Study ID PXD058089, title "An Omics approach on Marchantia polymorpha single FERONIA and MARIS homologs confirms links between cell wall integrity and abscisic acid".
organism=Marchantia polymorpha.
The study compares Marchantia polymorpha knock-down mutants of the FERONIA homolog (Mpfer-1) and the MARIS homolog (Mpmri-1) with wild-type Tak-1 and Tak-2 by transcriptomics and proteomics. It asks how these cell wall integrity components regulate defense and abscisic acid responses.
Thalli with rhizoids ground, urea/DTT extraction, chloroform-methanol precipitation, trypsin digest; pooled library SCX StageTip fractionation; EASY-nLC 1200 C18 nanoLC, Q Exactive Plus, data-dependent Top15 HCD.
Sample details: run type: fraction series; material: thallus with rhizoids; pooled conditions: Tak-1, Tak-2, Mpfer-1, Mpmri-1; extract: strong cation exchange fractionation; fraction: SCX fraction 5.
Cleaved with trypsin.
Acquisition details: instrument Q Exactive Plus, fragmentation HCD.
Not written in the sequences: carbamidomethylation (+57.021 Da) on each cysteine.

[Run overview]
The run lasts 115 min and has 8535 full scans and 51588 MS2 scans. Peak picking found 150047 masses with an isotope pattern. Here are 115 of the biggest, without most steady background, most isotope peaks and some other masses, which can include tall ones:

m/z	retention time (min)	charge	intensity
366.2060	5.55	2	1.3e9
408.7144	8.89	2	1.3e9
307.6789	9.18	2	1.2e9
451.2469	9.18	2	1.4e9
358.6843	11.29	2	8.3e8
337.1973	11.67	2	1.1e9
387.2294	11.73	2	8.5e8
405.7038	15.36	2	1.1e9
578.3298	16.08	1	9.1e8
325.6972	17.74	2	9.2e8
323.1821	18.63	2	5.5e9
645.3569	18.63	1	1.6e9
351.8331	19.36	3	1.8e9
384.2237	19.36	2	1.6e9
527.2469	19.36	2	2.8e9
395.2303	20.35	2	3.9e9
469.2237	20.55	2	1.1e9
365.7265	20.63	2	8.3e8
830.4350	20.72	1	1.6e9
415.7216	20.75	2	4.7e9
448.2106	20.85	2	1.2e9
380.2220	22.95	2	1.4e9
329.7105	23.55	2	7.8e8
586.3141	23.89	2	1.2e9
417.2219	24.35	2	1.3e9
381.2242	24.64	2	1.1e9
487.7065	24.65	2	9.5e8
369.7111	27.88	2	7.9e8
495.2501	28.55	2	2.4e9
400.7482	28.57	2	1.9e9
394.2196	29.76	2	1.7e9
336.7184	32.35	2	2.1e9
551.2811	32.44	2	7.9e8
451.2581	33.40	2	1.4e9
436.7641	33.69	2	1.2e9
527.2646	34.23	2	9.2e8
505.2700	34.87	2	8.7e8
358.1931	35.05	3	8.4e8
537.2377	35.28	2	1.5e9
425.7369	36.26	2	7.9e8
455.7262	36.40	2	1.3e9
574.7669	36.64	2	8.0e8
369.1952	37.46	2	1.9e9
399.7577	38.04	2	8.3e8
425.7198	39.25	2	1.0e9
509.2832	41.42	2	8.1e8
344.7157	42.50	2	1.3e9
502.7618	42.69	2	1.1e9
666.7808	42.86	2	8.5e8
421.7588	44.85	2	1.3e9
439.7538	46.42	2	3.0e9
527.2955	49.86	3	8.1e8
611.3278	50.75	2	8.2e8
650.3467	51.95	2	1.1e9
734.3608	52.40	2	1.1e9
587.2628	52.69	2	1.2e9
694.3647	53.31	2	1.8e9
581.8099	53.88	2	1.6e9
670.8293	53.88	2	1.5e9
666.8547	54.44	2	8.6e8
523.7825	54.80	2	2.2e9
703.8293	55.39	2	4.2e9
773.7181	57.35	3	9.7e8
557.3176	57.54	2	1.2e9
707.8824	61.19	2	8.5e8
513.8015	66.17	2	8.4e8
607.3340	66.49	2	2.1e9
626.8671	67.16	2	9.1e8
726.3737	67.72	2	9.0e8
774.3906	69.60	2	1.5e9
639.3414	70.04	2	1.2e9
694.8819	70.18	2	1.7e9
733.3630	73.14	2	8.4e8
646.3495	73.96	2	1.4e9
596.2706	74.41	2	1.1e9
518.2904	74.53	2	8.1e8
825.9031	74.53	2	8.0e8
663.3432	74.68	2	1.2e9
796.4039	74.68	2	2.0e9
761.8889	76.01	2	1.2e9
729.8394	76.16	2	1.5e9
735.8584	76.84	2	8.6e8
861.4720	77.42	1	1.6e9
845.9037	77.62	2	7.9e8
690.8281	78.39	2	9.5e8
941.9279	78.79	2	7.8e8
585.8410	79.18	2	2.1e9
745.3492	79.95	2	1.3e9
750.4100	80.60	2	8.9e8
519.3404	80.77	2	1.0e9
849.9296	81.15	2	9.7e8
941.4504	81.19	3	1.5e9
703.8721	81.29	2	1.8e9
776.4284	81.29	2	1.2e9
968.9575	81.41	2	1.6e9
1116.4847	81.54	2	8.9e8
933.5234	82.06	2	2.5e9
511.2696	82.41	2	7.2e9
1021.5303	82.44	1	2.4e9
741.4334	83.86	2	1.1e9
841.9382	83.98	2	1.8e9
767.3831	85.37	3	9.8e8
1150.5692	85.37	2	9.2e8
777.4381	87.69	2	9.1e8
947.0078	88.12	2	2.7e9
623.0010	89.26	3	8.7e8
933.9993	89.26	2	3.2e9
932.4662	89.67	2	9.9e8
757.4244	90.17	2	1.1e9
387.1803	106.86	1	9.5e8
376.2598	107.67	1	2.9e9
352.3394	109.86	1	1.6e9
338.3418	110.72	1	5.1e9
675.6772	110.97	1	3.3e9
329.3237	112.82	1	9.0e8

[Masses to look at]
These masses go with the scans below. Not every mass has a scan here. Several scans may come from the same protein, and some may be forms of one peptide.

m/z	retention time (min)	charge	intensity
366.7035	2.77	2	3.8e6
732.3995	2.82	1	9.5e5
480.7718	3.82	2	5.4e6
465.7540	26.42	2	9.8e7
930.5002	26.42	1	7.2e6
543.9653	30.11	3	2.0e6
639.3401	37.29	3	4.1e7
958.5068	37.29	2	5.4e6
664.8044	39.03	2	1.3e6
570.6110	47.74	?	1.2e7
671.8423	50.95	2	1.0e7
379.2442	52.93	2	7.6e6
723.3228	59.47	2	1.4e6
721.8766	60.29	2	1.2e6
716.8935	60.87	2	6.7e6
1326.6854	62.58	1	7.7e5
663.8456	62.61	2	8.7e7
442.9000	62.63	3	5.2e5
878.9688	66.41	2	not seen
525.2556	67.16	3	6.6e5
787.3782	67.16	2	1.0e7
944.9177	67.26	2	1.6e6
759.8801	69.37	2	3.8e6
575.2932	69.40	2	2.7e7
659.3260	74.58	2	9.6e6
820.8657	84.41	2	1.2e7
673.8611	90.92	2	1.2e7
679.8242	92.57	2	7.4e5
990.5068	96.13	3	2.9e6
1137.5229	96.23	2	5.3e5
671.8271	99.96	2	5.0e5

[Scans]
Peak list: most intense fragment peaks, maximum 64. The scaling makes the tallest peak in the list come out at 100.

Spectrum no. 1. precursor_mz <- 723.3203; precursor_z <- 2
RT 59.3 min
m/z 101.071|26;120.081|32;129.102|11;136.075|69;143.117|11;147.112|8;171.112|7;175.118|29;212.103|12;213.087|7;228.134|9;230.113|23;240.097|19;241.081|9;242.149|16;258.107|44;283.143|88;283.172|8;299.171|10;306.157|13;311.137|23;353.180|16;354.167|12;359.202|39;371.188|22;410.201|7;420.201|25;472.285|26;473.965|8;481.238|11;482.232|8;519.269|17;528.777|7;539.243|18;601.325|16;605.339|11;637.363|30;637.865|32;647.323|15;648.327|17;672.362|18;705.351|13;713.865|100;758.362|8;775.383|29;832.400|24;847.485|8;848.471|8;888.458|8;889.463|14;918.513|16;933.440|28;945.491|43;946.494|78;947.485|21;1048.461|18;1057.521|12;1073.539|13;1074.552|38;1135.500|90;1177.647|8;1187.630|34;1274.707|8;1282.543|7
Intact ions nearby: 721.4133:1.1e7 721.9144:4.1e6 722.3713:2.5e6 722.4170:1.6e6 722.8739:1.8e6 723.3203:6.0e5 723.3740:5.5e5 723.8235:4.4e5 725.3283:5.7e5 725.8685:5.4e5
Possible identities:
1. YFSDTCAELPSR [confident]
Explained peaks: F immonium (120.081), Y immonium (136.075), y1 (175.118), a2 (283.143), b2 (311.137), y3 (359.202), y4 (472.285), y5 (601.325), y6 (672.362), y7 (832.400), y8 (933.440), y9 (1048.461), y10 (1135.500)

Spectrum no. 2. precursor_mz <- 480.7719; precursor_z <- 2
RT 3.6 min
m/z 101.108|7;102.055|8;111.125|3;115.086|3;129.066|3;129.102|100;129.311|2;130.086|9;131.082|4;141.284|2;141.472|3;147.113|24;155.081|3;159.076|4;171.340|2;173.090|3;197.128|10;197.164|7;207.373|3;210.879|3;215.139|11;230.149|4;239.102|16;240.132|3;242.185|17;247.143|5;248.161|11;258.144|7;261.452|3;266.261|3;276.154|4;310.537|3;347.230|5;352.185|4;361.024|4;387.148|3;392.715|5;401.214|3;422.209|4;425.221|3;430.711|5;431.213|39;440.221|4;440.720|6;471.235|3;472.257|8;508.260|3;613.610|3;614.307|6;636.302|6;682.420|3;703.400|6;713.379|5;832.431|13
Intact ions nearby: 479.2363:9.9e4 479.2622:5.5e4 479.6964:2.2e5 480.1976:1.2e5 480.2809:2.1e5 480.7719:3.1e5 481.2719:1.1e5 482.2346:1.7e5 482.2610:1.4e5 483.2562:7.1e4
Possible identities:
1. KEEQVVTK [confident]
Explained peaks: a1 (101.108), E immonium (102.055), y1-H2O (129.102), y1-NH3 (130.086), y1 (147.113), y4-NH3^2 (215.139), a2 (230.149), b2-H2O (240.132), y2 (248.161), b2 (258.144), y3 (347.230), int EEQ (387.148), precursor-NH3^2 (472.257), b5 (614.307), y6 (703.400), b6 (713.379), y7 (832.431)

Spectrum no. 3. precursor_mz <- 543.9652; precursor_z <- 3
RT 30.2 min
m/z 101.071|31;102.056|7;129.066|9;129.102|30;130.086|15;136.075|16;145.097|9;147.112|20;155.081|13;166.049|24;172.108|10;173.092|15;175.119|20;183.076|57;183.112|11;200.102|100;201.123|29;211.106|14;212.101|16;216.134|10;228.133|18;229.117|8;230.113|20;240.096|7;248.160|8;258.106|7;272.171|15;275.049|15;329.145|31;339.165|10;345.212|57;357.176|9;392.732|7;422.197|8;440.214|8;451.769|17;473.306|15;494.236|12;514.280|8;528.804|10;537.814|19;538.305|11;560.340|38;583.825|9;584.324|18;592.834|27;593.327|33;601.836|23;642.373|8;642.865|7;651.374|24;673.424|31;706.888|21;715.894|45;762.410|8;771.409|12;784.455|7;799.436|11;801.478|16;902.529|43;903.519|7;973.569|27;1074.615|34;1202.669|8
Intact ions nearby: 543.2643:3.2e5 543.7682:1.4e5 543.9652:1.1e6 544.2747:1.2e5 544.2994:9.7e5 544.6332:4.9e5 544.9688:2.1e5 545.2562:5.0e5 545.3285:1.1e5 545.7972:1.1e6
Possible identities:
1. AQEVQTATQISKPTK [confident]
Explained peaks: Q immonium (101.071), E immonium (102.056), y1-H2O (129.102), y1-NH3 (130.086), int TA-CO (145.097), y1 (147.112), int TA-H2O (155.081), a2 (172.108), int TA (173.092), b2-NH3 (183.076), int IS-H2O (183.112), b2 (200.102), int IS (201.123), int EV-H2O (211.106), int QT-H2O (212.101), int SK (216.134), int VQ (228.133), int EV (229.117), int QT (230.113), int QE-H2O (240.096), y2 (248.160), int QE (258.106), b3 (329.145), int QEV-H2O (339.165), y3 (345.212), int QEV (357.176), y7-NH3^2 (392.732), y8^2 (451.769), y4 (473.306), y10-H2O^2 (528.804), y10^2 (537.814), y5 (560.340), y11-H2O^2 (592.834), y11-NH3^2 (593.327), y11^2 (601.836), y12-H2O^2 (642.373), y12-NH3^2 (642.865), y12^2 (651.374), y6 (673.424), y13-H2O^2 (706.888), y13^2 (715.894), y14-NH3^2 (771.409), y7-NH3 (784.455), y7 (801.478), y8 (902.529), y9 (973.569), y10 (1074.615), y11 (1202.669)

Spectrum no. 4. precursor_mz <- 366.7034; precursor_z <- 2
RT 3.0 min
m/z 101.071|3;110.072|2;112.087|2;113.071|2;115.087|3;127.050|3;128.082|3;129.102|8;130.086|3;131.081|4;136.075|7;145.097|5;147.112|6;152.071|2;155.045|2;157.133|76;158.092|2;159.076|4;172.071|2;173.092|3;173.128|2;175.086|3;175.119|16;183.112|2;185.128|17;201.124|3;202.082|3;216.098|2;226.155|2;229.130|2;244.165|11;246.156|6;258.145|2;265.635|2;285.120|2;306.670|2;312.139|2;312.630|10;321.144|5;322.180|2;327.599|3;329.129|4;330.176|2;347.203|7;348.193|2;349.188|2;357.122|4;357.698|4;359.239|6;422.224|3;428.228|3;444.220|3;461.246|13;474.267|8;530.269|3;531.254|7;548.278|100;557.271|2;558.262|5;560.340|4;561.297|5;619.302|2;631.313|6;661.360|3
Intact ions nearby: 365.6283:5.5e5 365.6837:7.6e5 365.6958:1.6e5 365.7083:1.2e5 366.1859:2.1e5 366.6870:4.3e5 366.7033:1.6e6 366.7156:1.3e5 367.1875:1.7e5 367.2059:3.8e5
Possible identities:
1. ALSNTAR [confident]
Explained peaks: R-NH3 immonium (112.087), int TA-CO (145.097), a2 (157.133), y1-NH3 (158.092), int TA (173.092), int LS-CO (173.128), y1 (175.119), int LS-H2O (183.112), b2 (185.128), int LS (201.124), int SN (202.082), int NT (216.098), y2-NH3 (229.130), a3 (244.165), y2 (246.156), y5-H2O^2 (265.635), y6-H2O^2 (322.180), y3-NH3 (330.176), y3 (347.203), precursor-H2O^2 (357.698), y4-NH3 (444.220), y4 (461.246), y5-H2O (530.269), y5-NH3 (531.254), y5 (548.278), y6 (661.360)

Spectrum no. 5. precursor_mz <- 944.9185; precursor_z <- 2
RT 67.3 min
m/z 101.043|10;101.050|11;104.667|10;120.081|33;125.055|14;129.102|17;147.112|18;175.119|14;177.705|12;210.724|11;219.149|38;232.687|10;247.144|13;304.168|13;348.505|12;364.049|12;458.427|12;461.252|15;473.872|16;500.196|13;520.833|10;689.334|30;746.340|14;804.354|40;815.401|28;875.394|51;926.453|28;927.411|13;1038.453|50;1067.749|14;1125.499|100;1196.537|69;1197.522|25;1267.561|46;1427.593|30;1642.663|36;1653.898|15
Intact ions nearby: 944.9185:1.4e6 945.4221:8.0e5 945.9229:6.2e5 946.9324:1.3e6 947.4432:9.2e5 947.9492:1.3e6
Possible identities:
1. VFGGTCAASYADNNWQK [confident]
Explained peaks: F immonium (120.081), y1-H2O (129.102), y1 (147.112), a2 (219.149), b2 (247.144), b3 (304.168), y3 (461.252), y5 (689.334), b8-H2O (746.340), y6 (804.354), y7 (875.394), y8 (1038.453), y9 (1125.499), y10 (1196.537), y11 (1267.561), y12 (1427.593), y15 (1642.663)

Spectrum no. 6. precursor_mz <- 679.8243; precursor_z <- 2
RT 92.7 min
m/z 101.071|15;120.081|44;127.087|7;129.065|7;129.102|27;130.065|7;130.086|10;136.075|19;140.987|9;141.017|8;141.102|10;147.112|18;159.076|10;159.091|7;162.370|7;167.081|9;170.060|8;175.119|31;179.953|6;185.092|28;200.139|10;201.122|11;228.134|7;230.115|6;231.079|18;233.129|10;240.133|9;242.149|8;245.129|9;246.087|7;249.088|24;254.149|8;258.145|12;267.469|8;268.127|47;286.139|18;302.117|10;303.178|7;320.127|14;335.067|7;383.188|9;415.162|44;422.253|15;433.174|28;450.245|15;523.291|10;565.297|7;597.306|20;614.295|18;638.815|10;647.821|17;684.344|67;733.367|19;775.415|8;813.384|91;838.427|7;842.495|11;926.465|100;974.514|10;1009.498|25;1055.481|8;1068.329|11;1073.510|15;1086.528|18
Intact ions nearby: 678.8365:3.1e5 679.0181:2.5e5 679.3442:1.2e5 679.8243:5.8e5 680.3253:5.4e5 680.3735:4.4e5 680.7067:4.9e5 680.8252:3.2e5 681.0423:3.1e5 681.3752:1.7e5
Possible identities:
1. (ac)-AATM(ox)IESFFQR [confident]
Explained peaks: Q immonium (101.071), F immonium (120.081), b2-H2O (167.081), y1 (175.119), b2 (185.092), int TM(ox)-H2O (231.079), int TM(ox) (249.088), a3 (258.145), b3-H2O (268.127), b3 (286.139), int ATM(ox)-H2O (302.117), y2 (303.178), int ATM(ox) (320.127), b4-H2O (415.162), b4 (433.174), y3 (450.245), y4 (597.306), y10-H2O^2 (614.295), precursor-CH4SO^2 (647.821), y5 (684.344), y6 (813.384), y7 (926.465), y8 (1073.510)

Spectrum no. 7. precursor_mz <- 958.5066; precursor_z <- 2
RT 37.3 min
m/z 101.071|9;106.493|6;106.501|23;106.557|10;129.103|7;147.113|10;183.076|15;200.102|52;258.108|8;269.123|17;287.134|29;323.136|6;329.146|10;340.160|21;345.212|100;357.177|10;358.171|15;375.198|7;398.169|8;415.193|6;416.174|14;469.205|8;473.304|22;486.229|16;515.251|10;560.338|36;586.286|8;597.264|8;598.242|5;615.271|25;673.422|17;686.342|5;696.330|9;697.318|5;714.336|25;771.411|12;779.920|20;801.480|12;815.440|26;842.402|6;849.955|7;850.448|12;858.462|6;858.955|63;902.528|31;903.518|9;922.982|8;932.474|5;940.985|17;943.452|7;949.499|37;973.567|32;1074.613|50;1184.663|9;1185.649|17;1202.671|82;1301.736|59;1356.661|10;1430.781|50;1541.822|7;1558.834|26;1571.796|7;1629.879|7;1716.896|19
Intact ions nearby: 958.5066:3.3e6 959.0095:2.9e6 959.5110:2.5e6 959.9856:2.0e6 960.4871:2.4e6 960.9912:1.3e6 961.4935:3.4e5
Relative to scan 3, this peptide measures about 286.12 Da heavier. The peaks in common include scan 3's y4, y5, y6, y7, y8, y9, y10 and y11. Shifted by that mass, divided by the ion's charge: that scan's b3 to 615.271 (b6 here), y13^2 to 858.955 (y16^2 here).
Possible identities:
1. AQSAQEVQTATQISKPTK [confident]
Explained peaks: Q immonium (101.071), y1-H2O (129.103), y1 (147.113), b2-NH3 (183.076), b2 (200.102), int QE (258.108), b3-H2O (269.123), b3 (287.134), int AQE (329.146), b4-H2O (340.160), y3 (345.212), int QEV (357.177), b4 (358.171), int QSAQ (415.193), int SAQE (416.174), b5-NH3 (469.205), y4 (473.304), b5 (486.229), y5 (560.338), b6-H2O (597.264), b6-NH3 (598.242), b6 (615.271), y6 (673.422), a7 (686.342), b7-H2O (696.330), b7-NH3 (697.318), b7 (714.336), y14-NH3^2 (771.411), y14^2 (779.920), y7 (801.480), y15^2 (815.440), b8 (842.402), y16-H2O^2 (849.955), y16-NH3^2 (850.448), y16^2 (858.955), y8 (902.528), y17^2 (922.982), b9 (943.452), precursor-H2O^2 (949.499), y9 (973.567), y10 (1074.613), y11-H2O (1184.663), y11-NH3 (1185.649), y11 (1202.671), y12 (1301.736), b13 (1356.661), y13 (1430.781), y14-NH3 (1541.822), y14 (1558.834), b15 (1571.796), y15 (1629.879), y16 (1716.896)

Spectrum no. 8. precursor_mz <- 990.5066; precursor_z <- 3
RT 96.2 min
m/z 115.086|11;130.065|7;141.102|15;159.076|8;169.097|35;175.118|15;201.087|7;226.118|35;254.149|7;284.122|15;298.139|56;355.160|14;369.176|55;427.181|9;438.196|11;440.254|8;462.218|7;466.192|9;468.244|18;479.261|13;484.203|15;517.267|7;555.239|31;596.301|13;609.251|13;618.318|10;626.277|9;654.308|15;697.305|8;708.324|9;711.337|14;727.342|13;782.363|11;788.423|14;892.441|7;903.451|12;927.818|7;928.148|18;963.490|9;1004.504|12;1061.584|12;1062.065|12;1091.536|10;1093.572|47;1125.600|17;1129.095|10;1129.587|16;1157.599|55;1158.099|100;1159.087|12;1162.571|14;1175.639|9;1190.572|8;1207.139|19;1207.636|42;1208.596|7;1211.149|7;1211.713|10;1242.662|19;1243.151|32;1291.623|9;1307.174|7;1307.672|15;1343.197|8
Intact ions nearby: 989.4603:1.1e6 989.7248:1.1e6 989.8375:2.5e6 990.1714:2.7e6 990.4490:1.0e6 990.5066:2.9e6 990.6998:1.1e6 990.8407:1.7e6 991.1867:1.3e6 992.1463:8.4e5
Possible identities:
1. DAPAEAVGAPAVLSADKLEAGAAALVM(ox)EADK at M+2 [confident]
Explained peaks: a2 (159.076), int GAP (226.118), b3 (284.122), int PAE (298.139), b4 (355.160), int APAE (369.176), y4 (462.218), b5-H2O (466.192), int PAEAV (468.244), b5 (484.203), b6 (555.239), y5 (609.251), b7 (654.308), y6 (708.324), b8 (711.337), b9 (782.363), y8 (892.441), b19^2 (903.451), y29^3 (927.818), y29^3 13C (928.148), y9 (963.490), y11 (1091.536), y22^2 (1093.572), y24-CH4SO^2 (1125.600), y23^2 (1129.095), y23^2 13C (1129.587), y24^2 (1157.599), y24^2 13C (1158.099), y12 (1162.571), y25^2 (1207.139), y25^2 13C (1207.636), y26^2 (1242.662), y13 (1291.623), y27^2 (1307.174), y27^2 13C (1307.672)

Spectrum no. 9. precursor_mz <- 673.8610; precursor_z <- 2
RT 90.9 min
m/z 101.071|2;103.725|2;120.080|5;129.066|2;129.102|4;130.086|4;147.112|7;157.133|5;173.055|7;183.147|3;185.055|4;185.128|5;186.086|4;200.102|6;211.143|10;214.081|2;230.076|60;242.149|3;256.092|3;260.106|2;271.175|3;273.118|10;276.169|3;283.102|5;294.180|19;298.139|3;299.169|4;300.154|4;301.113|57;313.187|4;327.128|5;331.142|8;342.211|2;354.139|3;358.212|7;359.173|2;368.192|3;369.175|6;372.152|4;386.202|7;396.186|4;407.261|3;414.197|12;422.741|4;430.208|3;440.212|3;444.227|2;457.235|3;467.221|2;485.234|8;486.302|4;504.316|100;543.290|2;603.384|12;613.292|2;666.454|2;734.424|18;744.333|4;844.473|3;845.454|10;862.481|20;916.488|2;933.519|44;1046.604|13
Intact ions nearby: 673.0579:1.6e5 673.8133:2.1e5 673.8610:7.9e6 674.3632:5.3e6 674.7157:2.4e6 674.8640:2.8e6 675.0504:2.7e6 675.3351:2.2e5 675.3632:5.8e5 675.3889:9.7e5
Possible identities:
1. DGGALAQMVPLFK [confident]
Explained peaks: Q immonium (101.071), F immonium (120.080), int GA (129.066), y1-H2O (129.102), y1-NH3 (130.086), y1 (147.112), int AL-CO (157.133), b2 (173.055), int PL-CO (183.147), int AL (185.128), int GGA (186.086), int AQ (200.102), int PL (211.143), b3 (230.076), int GAL (242.149), int QM (260.106), a4 (273.118), y2-H2O (276.169), b4-H2O (283.102), y2 (294.180), int GGAL (299.169), b4 (301.113), int LAQ (313.187), int AQM (331.142), int PLF (358.212), int QMV (359.173), a5 (386.202), b5-H2O (396.186), y3 (407.261), b5 (414.197), int AQMV (430.208), int LAQM (444.227), b6-H2O (467.221), b6 (485.234), y4-H2O (486.302), y4 (504.316), y5 (603.384), b7 (613.292), y6 (734.424), b8 (744.333), y7-NH3 (845.454), y7 (862.481), y8-NH3 (916.488), y8 (933.519), y9 (1046.604)

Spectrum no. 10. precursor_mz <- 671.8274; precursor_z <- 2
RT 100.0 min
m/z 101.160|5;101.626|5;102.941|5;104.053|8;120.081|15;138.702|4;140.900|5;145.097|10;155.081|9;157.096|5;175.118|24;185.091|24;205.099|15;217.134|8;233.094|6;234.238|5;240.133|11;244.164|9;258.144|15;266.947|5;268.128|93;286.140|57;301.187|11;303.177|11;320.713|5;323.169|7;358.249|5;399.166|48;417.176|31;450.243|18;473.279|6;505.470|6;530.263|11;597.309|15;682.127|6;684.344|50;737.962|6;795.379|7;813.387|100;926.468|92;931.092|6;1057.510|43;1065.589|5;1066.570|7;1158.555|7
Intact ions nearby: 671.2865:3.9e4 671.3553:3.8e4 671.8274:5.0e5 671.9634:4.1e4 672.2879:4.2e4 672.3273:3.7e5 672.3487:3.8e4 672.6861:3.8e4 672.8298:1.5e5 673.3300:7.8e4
Relative to scan 6, the neutral mass is about 15.99 Da lighter. Recurring here: that scan's b3, y1, y2, y3, y4, y5, y6 and y7. Moved by the same mass: that scan's b4 to 417.176, y8 to 1057.510.
Possible identities:
1. (ac)-AATMIESFFQR [confident]
Explained peaks: M immonium (104.053), F immonium (120.081), a2 (157.096), y1 (175.118), b2 (185.091), int TM-CO (205.099), int TM (233.094), a3 (258.144), b3-H2O (268.128), b3 (286.140), y2 (303.177), b4-H2O (399.166), b4 (417.176), y3 (450.243), b5 (530.263), y4 (597.309), y5 (684.344), y6-H2O (795.379), y6 (813.387), y7 (926.468), y8 (1057.510), y9 (1158.555)

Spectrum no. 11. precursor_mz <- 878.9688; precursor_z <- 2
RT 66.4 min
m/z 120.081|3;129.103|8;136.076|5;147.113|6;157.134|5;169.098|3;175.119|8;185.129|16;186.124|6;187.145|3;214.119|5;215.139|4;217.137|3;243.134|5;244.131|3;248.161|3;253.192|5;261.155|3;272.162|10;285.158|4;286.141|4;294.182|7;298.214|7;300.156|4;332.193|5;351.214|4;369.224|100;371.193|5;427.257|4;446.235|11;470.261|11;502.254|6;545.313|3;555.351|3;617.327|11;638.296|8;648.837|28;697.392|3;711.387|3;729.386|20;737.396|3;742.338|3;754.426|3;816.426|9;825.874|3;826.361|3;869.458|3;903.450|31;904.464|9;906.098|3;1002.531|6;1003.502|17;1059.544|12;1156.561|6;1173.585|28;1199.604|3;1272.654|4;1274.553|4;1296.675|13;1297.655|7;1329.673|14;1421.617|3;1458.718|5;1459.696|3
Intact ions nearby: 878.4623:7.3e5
Possible identities:
1. LAIEGVNGVSSPSVNANK at M+1 [confident]
Explained peaks: y1-H2O (129.103), y1 (147.113), a2 (157.134), b2 (185.129), y2-NH3 (244.131), y2 (261.155), int VNA (285.158), int EGV (286.141), b3 (298.214), int IEG (300.156), y3 (332.193), int AIEG (371.193), b4 (427.257), y4 (446.235), y5 (545.313), b7 (697.392), y7-H2O (711.387), y7 (729.386), b8-NH3 (737.396), y8 (816.426), precursor-H2O^2 (869.458), y9 (903.450), y10 (1002.531), y11 (1059.544), y12-NH3 (1156.561), y12 (1173.585), y13 (1272.654), y14 (1329.673), y15 (1458.718)

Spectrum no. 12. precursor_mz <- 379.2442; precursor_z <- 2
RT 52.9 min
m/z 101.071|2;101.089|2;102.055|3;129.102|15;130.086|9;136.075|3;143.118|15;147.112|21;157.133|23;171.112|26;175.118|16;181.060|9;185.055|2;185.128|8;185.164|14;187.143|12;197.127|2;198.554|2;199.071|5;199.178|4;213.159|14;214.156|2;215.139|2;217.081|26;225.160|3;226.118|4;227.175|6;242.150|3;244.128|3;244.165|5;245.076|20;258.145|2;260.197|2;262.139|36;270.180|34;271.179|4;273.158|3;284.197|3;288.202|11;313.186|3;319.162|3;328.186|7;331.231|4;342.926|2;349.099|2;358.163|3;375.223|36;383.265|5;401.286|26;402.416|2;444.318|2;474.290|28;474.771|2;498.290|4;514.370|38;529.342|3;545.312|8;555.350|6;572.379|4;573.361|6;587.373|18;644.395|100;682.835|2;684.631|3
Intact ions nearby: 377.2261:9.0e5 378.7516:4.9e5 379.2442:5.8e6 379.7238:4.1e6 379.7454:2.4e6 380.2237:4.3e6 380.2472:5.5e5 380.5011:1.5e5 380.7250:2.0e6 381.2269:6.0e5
Possible identities:
1. IGIVLDK [confident]
Explained peaks: y1-H2O (129.102), y1-NH3 (130.086), a2 (143.118), y1 (147.112), b2 (171.112), int IV-CO (185.164), int IV (213.159), y2-H2O (244.128), y2 (262.139), int GIV (270.180), b3 (284.197), int VLD (328.186), y3 (375.223), b4 (383.265), y4 (474.290), y5 (587.373), y6 (644.395)

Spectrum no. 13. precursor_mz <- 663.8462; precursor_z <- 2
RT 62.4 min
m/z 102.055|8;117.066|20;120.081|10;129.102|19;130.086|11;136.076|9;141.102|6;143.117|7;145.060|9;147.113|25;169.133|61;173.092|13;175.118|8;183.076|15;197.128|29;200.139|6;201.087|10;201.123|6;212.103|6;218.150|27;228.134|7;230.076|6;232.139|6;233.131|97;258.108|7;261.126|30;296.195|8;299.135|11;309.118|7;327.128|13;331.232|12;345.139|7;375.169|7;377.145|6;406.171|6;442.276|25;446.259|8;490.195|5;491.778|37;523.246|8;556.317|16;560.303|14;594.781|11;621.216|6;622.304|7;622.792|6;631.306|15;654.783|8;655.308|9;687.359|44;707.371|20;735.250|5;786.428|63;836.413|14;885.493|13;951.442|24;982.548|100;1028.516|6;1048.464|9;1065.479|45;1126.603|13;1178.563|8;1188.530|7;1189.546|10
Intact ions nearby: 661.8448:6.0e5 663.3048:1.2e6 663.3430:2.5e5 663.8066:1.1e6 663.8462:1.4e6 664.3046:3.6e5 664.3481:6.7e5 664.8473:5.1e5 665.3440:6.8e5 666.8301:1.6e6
Possible identities:
1. EAGSPVVMNPIGR [confident]
Explained peaks: a1 (102.055), a2 (173.092), y1 (175.118), b2-H2O (183.076), b2 (201.087), y2 (232.139), b3 (258.108), int PVV (296.195), b4-H2O (327.128), b4 (345.139), y4 (442.276), y9^2 (491.778), b6-H2O (523.246), y5 (556.317), y6 (687.359), y7 (786.428), y8 (885.493), y9 (982.548), y11 (1126.603)
Looks chimeric with: M(ox)LNDEFNDIAK (2+, m/z 663.31): y1 (147.113), y2 (218.150), b2 (261.126), y3 (331.232), b3 (375.169), y4 (446.259), b4 (490.195), y5 (560.303), y6 (707.371), y7 (836.413), y8 (951.442), y9 (1065.479), y10 (1178.563)

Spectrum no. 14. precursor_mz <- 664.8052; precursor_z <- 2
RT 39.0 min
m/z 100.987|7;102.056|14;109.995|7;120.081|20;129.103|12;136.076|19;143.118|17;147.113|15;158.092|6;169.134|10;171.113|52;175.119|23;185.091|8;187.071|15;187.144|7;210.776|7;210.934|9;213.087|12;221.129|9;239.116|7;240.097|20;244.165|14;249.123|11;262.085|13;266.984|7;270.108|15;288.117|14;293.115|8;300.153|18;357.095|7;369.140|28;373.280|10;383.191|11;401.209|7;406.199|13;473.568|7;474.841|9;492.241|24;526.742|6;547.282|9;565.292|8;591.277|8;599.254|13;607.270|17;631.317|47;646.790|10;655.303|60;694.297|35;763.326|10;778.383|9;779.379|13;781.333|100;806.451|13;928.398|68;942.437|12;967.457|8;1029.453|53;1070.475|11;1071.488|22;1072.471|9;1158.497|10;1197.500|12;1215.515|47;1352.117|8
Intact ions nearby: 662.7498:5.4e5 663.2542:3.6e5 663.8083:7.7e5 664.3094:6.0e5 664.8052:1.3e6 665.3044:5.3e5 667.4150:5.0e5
Possible identities:
1. IGETFSSDTSER [confident]
Explained peaks: E immonium (102.056), F immonium (120.081), a2 (143.118), y1-NH3 (158.092), b2 (171.113), y1 (175.119), int GE (187.071), int TF-CO (221.129), int TF (249.123), int GET-H2O (270.108), int GET (288.117), b3 (300.153), b4-H2O (383.191), b4 (401.209), y4 (492.241), y11-H2O^2 (599.254), y5 (607.270), y6 (694.297), y7-H2O (763.326), y7 (781.333), y8 (928.398), y9 (1029.453), y10 (1158.497), y11-H2O (1197.500), y11 (1215.515)

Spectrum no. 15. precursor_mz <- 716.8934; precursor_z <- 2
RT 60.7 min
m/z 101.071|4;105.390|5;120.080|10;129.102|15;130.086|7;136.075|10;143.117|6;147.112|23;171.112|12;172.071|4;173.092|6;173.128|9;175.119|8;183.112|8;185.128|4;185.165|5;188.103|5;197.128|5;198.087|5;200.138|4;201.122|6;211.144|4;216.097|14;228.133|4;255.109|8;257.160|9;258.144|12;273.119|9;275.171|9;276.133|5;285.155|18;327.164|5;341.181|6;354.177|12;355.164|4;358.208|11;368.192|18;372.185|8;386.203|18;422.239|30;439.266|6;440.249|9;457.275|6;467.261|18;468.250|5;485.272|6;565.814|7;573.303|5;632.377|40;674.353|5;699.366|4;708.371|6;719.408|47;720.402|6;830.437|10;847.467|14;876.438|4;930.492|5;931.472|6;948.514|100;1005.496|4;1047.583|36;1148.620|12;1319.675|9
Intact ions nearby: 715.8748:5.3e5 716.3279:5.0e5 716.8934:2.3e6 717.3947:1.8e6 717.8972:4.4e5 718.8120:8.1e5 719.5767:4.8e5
Possible identities:
1. IGNTVTQSPIFQK [confident]
Explained peaks: Q immonium (101.071), F immonium (120.080), y1-H2O (129.102), y1-NH3 (130.086), a2 (143.117), y1 (147.112), b2 (171.112), int GN (172.071), int TV-CO (173.128), int TV-H2O (183.112), int NT-CO (188.103), int NT-H2O (198.087), int TV (201.122), int PI (211.144), int NT (216.097), int GNT-H2O (255.109), a3 (257.160), y2-NH3 (258.144), int GNT (273.119), y2 (275.171), int FQ (276.133), b3 (285.155), a4 (358.208), b4-H2O (368.192), int GNTV (372.185), b4 (386.203), y3 (422.239), a5 (457.275), b5-H2O (467.261), b5 (485.272), y10-H2O^2 (565.814), y5 (632.377), y6 (719.408), y7-NH3 (830.437), y7 (847.467), y8 (948.514), y9 (1047.583), y10 (1148.620)

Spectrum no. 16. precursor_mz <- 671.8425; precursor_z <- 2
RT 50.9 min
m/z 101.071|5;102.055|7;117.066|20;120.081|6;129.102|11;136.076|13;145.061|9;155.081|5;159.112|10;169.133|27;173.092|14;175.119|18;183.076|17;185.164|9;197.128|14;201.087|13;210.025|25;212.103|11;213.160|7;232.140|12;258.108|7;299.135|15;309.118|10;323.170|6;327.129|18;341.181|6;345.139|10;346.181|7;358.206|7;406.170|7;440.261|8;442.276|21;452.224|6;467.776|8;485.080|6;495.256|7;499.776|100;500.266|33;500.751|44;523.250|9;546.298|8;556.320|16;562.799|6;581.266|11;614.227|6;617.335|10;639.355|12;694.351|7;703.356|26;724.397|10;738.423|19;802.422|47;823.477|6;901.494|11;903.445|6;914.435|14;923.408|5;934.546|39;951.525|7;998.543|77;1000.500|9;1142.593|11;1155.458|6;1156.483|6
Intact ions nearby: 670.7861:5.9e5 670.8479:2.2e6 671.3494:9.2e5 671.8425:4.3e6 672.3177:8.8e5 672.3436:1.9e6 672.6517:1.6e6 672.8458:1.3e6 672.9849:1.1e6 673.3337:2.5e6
Compared with scan 13, the neutral mass is about 15.99 Da heavier. Recurring here: scan 13's b2, b3, b4, y1, y2, y4 and y5. Shifted by that mass, divided by the ion's charge: scan 13's y6 to 703.356, y7 to 802.422, y8 to 901.494, y9 to 998.543, y9^2 to 499.776.
Possible identities:
1. EAGSPVVM(ox)NPIGR [confident]
Explained peaks: a1 (102.055), int GS-CO (117.066), int GS (145.061), int PV-CO (169.133), a2 (173.092), y1 (175.119), b2-H2O (183.076), int PV (197.128), b2 (201.087), int NP (212.103), y2 (232.140), b3 (258.108), b4-H2O (327.129), int GSPV (341.181), b4 (345.139), int VVM(ox) (346.181), y4 (442.276), y9-CH4SO^2 (467.776), y9^2 (499.776), b6-H2O (523.250), y5 (556.320), y11-H2O^2 (562.799), y6-CH4SO (639.355), y6 (703.356), y7-CH4SO (738.423), y7 (802.422), y8 (901.494), y9-CH4SO (934.546), y9 (998.543), y11 (1142.593)

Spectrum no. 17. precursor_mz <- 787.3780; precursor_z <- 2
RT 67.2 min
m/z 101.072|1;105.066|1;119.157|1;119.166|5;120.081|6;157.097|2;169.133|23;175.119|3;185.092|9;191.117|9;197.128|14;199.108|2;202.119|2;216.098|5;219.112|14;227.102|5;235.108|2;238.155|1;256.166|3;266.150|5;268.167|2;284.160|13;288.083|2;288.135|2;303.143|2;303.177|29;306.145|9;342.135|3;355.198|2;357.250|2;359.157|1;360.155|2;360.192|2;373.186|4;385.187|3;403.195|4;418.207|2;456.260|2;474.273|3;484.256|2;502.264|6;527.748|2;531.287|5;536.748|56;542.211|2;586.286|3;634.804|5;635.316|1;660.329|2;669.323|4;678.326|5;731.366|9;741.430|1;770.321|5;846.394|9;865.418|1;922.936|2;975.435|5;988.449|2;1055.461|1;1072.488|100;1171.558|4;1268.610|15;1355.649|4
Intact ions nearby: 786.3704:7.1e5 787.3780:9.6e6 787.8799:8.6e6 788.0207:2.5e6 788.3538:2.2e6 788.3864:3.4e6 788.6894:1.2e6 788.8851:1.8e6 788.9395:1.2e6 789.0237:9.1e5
Possible identities:
1. AFSPVPEDAEIDQR [confident]
Explained peaks: Q immonium (101.072), F immonium (120.081), int SP-CO (157.097), int PV-CO (169.133), y1 (175.119), int SP (185.092), a2 (191.117), int PV (197.128), int PE-CO (199.108), b2 (219.112), int PE (227.102), int FS (235.108), int SPV-H2O (266.150), int SPV (284.160), b3-H2O (288.135), y2 (303.177), b3 (306.145), b4-H2O (385.187), b4 (403.195), y3 (418.207), a5 (474.273), b5-H2O (484.256), b5 (502.264), y9-H2O^2 (527.748), y4 (531.287), y9^2 (536.748), int PEDAE (542.211), y10^2 (586.286), y11^2 (634.804), y5 (660.329), y12-H2O^2 (669.323), y12^2 (678.326), y6 (731.366), y7 (846.394), y8 (975.435), y9-NH3 (1055.461), y9 (1072.488), y10 (1171.558), y11 (1268.610), y12 (1355.649)

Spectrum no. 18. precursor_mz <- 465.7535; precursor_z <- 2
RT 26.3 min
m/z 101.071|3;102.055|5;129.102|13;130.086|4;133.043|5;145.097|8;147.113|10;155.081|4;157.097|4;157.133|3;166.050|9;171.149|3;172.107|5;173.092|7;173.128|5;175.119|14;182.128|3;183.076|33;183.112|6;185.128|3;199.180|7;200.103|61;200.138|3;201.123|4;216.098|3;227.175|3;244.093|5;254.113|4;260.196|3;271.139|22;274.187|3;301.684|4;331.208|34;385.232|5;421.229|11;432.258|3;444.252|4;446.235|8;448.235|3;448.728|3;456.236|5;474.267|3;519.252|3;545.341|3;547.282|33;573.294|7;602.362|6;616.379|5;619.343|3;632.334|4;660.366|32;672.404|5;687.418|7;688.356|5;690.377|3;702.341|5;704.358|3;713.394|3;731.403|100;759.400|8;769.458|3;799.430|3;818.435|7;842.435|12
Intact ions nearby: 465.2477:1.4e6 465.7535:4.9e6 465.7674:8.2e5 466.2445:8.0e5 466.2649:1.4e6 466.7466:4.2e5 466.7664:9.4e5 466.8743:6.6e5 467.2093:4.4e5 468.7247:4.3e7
Possible identities:
1. AQALTDGVR [confident]
Explained peaks: Q immonium (101.071), int GV-CO (129.102), int GV (157.097), int AL-CO (157.133), a2 (172.107), y1 (175.119), b2-NH3 (183.076), int AL (185.128), b2 (200.103), b3-NH3 (254.113), b3 (271.139), y2 (274.187), y3 (331.208), y8-H2O^2 (421.229), y4 (446.235), y5 (547.282), y6 (660.366), y7-H2O (713.394), y7 (731.403), y8-NH3 (842.435)

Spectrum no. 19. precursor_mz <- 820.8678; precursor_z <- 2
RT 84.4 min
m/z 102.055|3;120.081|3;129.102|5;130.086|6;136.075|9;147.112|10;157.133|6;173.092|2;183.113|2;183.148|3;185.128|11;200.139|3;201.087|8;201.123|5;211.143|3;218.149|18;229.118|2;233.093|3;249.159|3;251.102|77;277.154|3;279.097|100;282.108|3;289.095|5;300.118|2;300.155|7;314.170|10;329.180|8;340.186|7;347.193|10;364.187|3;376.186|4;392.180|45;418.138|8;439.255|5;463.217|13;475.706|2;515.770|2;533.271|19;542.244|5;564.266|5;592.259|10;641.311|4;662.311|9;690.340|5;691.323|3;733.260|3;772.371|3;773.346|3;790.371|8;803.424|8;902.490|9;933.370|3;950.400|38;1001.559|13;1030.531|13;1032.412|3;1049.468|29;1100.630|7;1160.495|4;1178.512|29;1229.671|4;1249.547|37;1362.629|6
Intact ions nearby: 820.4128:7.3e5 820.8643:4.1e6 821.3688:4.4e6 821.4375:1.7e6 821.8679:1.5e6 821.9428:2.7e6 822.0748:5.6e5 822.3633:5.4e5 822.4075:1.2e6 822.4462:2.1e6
Possible identities:
1. DYLAEVCQEWEAK [confident]
Explained peaks: E immonium (102.055), y1-H2O (129.102), y1-NH3 (130.086), Y immonium (136.075), y1 (147.112), int LA-CO (157.133), int AE-CO (173.092), int LA (185.128), y2-H2O (200.139), int AE (201.087), y2-NH3 (201.123), y2 (218.149), int EV (229.118), int YL-CO (249.159), a2 (251.102), int YL (277.154), b2 (279.097), int CQ (289.095), int AEV (300.155), int LAE (314.170), y3-H2O (329.180), y3 (347.193), a3 (364.187), b3 (392.180), int CQE (418.138), b4 (463.217), y7^2 (475.706), y4 (533.271), a5 (564.266), b5 (592.259), y5 (662.311), b6 (691.323), y6-NH3 (773.346), y6 (790.371), y7-NH3 (933.370), y7 (950.400), y8 (1049.468), y9-H2O (1160.495), y9 (1178.512), y10 (1249.547), y11 (1362.629)
Looks chimeric with: DSPLEVVVINDTGGVK (2+, m/z 821.44): b3 (300.118), b5 (542.244), b6 (641.311), y7 (690.340), y8 (803.424), y9 (902.490), y10 (1001.559), y11 (1100.630), y12 (1229.671)

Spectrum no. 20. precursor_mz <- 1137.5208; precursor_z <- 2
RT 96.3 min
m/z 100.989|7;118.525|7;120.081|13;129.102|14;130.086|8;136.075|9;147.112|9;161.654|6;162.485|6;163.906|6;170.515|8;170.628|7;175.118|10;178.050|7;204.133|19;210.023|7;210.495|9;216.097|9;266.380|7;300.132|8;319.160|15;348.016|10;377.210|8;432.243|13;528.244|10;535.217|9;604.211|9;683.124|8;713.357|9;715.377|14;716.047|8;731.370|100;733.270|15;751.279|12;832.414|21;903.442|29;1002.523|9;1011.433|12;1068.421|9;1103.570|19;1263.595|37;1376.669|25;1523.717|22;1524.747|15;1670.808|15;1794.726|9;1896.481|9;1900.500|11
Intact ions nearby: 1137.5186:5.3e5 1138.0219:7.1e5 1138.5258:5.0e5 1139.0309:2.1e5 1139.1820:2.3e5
Possible identities: unassigned

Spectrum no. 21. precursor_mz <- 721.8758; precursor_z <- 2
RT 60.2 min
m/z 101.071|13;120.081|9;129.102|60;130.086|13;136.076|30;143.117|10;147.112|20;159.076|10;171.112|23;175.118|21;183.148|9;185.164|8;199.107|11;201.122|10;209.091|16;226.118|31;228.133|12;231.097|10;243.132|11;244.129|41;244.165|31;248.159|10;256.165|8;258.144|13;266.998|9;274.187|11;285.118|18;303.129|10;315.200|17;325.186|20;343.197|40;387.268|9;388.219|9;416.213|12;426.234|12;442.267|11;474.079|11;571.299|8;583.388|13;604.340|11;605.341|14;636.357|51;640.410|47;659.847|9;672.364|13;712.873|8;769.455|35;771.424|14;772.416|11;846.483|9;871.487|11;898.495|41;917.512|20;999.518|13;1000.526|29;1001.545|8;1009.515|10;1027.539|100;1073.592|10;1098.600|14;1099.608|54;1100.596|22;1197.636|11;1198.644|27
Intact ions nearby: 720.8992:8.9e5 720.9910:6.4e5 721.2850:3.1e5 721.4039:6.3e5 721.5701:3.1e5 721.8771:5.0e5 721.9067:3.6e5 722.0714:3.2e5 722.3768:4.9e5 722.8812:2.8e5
Possible identities:
1. ASSGIEEEGPVLVR [confident]
Explained peaks: b2 (159.076), y1 (175.118), int SGI (258.144), y2 (274.187), b4-H2O (285.118), b4 (303.129), y3 (387.268), a5 (388.219), b5 (416.213), y5 (583.388), y6 (640.410), precursor-H2O^2 (712.873), y7 (769.455), y8 (898.495), y9 (1027.539), y11 (1197.636)

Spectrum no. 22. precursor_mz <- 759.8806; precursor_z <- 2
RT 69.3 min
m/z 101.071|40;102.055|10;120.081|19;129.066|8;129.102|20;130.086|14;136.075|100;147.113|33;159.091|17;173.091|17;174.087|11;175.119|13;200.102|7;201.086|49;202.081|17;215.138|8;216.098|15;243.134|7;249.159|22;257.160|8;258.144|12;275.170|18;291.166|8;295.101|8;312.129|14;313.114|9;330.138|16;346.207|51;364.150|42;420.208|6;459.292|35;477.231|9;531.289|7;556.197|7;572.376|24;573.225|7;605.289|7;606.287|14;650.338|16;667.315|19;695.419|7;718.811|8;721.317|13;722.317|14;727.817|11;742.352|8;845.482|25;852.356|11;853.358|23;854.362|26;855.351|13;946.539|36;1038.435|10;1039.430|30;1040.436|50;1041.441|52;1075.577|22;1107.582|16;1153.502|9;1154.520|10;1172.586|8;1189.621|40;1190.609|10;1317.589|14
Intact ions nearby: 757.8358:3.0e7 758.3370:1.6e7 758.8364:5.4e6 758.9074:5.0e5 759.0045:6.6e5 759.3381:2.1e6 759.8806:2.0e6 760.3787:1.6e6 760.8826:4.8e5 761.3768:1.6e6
Possible identities:
1. NSQNETSWLLAQK [confident]
Explained peaks: Q immonium (101.071), E immonium (102.055), y1-H2O (129.102), y1-NH3 (130.086), y1 (147.113), W immonium (159.091), a2 (174.087), b2 (202.081), y2-H2O (257.160), y2-NH3 (258.144), y2 (275.170), b3-H2O (312.129), b3-NH3 (313.114), b3 (330.138), y3 (346.207), y4 (459.292), b5-NH3 (556.197), y5 (572.376), b5 (573.225), y11-H2O^2 (650.338), y7 (845.482), y8 (946.539), y9 (1075.577), y10-NH3 (1172.586), y10 (1189.621)

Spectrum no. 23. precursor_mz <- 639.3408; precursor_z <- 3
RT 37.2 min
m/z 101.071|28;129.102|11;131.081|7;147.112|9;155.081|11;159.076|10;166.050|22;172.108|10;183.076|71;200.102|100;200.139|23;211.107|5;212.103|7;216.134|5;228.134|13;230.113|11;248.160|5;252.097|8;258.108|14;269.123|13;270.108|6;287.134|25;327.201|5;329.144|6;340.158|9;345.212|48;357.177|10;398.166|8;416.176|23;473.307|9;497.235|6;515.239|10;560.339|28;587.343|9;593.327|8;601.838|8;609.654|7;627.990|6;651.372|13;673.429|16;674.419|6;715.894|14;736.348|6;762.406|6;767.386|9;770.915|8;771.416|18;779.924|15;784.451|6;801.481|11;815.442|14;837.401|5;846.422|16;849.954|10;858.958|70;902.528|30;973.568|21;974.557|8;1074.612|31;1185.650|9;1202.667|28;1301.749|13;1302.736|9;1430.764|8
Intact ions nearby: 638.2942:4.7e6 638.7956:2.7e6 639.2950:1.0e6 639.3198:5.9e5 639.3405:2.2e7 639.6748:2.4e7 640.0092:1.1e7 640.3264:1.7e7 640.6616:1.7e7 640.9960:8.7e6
The same neutral mass as scan 7, at another charge and at about the same time. Recurring here: scan 7's y8, y9, y10, y11, y12, y14^2, y15^2 and y16^2.
Possible identities:
1. AQSAQEVQTATQISKPTK [confident]
Explained peaks: Q immonium (101.071), y1-H2O (129.102), int SA-CO (131.081), y1 (147.112), int SA (159.076), a2 (172.108), b2-NH3 (183.076), b2 (200.102), int VQ-CO (200.139), int QT-H2O (212.103), int SK (216.134), int VQ (228.134), int QT (230.113), y2 (248.160), int QE (258.108), b3-H2O (269.123), b3-NH3 (270.108), b3 (287.134), y3-H2O (327.201), int AQE (329.144), b4-H2O (340.158), y3 (345.212), int QEV (357.177), int SAQE (416.176), y4 (473.307), y5 (560.339), y11-NH3^2 (593.327), y11^2 (601.838), y12^2 (651.372), y6 (673.429), y13^2 (715.894), y14-H2O^2 (770.915), y14-NH3^2 (771.416), y14^2 (779.924), y7-NH3 (784.451), y7 (801.481), y15^2 (815.442), y16-H2O^2 (849.954), y16^2 (858.958), y8 (902.528), y9 (973.568), y10 (1074.612), y11-NH3 (1185.650), y11 (1202.667), y12 (1301.749)

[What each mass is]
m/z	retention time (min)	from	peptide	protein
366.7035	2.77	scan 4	ALSNTAR	Mitochondrial import receptor subunit TOM22 (A0A176WRN2)
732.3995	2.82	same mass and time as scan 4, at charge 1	ALSNTAR	Mitochondrial import receptor subunit TOM22 (A0A176WRN2)
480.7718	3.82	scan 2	KEEQVVTK	VPS9 domain-containing protein (A0A176WQ45)
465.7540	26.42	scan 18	AQALTDGVR	DUF1731 domain-containing protein (A0A176WIY7)
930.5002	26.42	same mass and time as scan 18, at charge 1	AQALTDGVR	DUF1731 domain-containing protein (A0A176WIY7)
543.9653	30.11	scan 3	AQEVQTATQISKPTK	DUF1731 domain-containing protein (A0A176WIY7)
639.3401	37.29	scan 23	AQSAQEVQTATQISKPTK	DUF1731 domain-containing protein (A0A176WIY7)
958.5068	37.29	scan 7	AQSAQEVQTATQISKPTK	DUF1731 domain-containing protein (A0A176WIY7)
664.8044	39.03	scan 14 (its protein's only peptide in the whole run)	IGETFSSDTSER	Integrator complex subunit 7 (A0A176VVY1) (rests on one peptide)
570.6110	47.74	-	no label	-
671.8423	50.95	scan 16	EAGSPVVM(ox)NPIGR	Uncharacterized protein (A0A176VGA6)
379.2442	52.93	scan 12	IGIVLDK	DUF1731 domain-containing protein (A0A176WIY7)
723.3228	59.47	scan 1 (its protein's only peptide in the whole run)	YFSDTCAELPSR	Peptidase A1 domain-containing protein (A0A176VXM8) (rests on one peptide)
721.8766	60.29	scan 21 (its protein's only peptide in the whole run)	ASSGIEEEGPVLVR	ubiquitinyl hydrolase 1 (A0A2R6XAG6) (rests on one peptide)
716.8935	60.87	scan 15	IGNTVTQSPIFQK	Mitochondrial import receptor subunit TOM22 (A0A176WRN2)
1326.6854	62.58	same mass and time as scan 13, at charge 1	EAGSPVVMNPIGR	Uncharacterized protein (A0A176VGA6)
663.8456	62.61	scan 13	EAGSPVVMNPIGR	Uncharacterized protein (A0A176VGA6)
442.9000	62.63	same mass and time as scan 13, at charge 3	EAGSPVVMNPIGR	Uncharacterized protein (A0A176VGA6)
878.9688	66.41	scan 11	LAIEGVNGVSSPSVNANK at M+1	VPS9 domain-containing protein (A0A176WQ45)
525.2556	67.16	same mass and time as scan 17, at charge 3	AFSPVPEDAEIDQR	VPS9 domain-containing protein (A0A176WQ45)
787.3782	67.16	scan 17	AFSPVPEDAEIDQR	VPS9 domain-containing protein (A0A176WQ45)
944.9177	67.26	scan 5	VFGGTCAASYADNNWQK	Uncharacterized protein (A0A176VGA6)
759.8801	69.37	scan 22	NSQNETSWLLAQK	VPS9 domain-containing protein (A0A176WQ45)
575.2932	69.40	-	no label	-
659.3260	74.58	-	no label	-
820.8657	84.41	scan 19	DYLAEVCQEWEAK	DUF1731 domain-containing protein (A0A176WIY7)
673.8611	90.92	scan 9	DGGALAQMVPLFK	DUF1731 domain-containing protein (A0A176WIY7)
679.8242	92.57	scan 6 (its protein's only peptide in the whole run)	(ac)-AATM(ox)IESFFQR	AP-3 complex subunit delta (A0A176VCI2) (rests on one peptide)
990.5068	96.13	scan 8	DAPAEAVGAPAVLSADKLEAGAAALVM(ox)EADK at M+2	VPS9 domain-containing protein (A0A176WQ45)
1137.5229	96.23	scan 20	no label	-
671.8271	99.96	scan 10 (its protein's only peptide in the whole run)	(ac)-AATMIESFFQR	AP-3 complex subunit delta (A0A176VCI2) (rests on one peptide)

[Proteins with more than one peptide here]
- Scans 2, 8, 11, 17 and 22: 5 peptides of VPS9 domain-containing protein (AXG93_4875s1520, A0A176WQ45). These scans cover residues 100-113, 135-147, 267-284 and 317-355 of its 605 residues.
- Scans 3, 7, 9, 12, 18, 19 and 23: 6 peptides of DUF1731 domain-containing protein (AXG93_786s1230, A0A176WIY7). These scans cover residues 85-102, 243-264 and 270-289 of its 405 residues.
- Scans 4 and 15: 2 peptides of Mitochondrial import receptor subunit TOM22 (AXG93_651s1020, A0A176WRN2). These scans cover residues 12-24 and 28-34 of its 163 residues.
- Scans 5, 13 and 16: 2 peptides of Uncharacterized protein (AXG93_1520s1070, A0A176VGA6). These scans cover residues 38-54 and 67-79 of its 85 residues.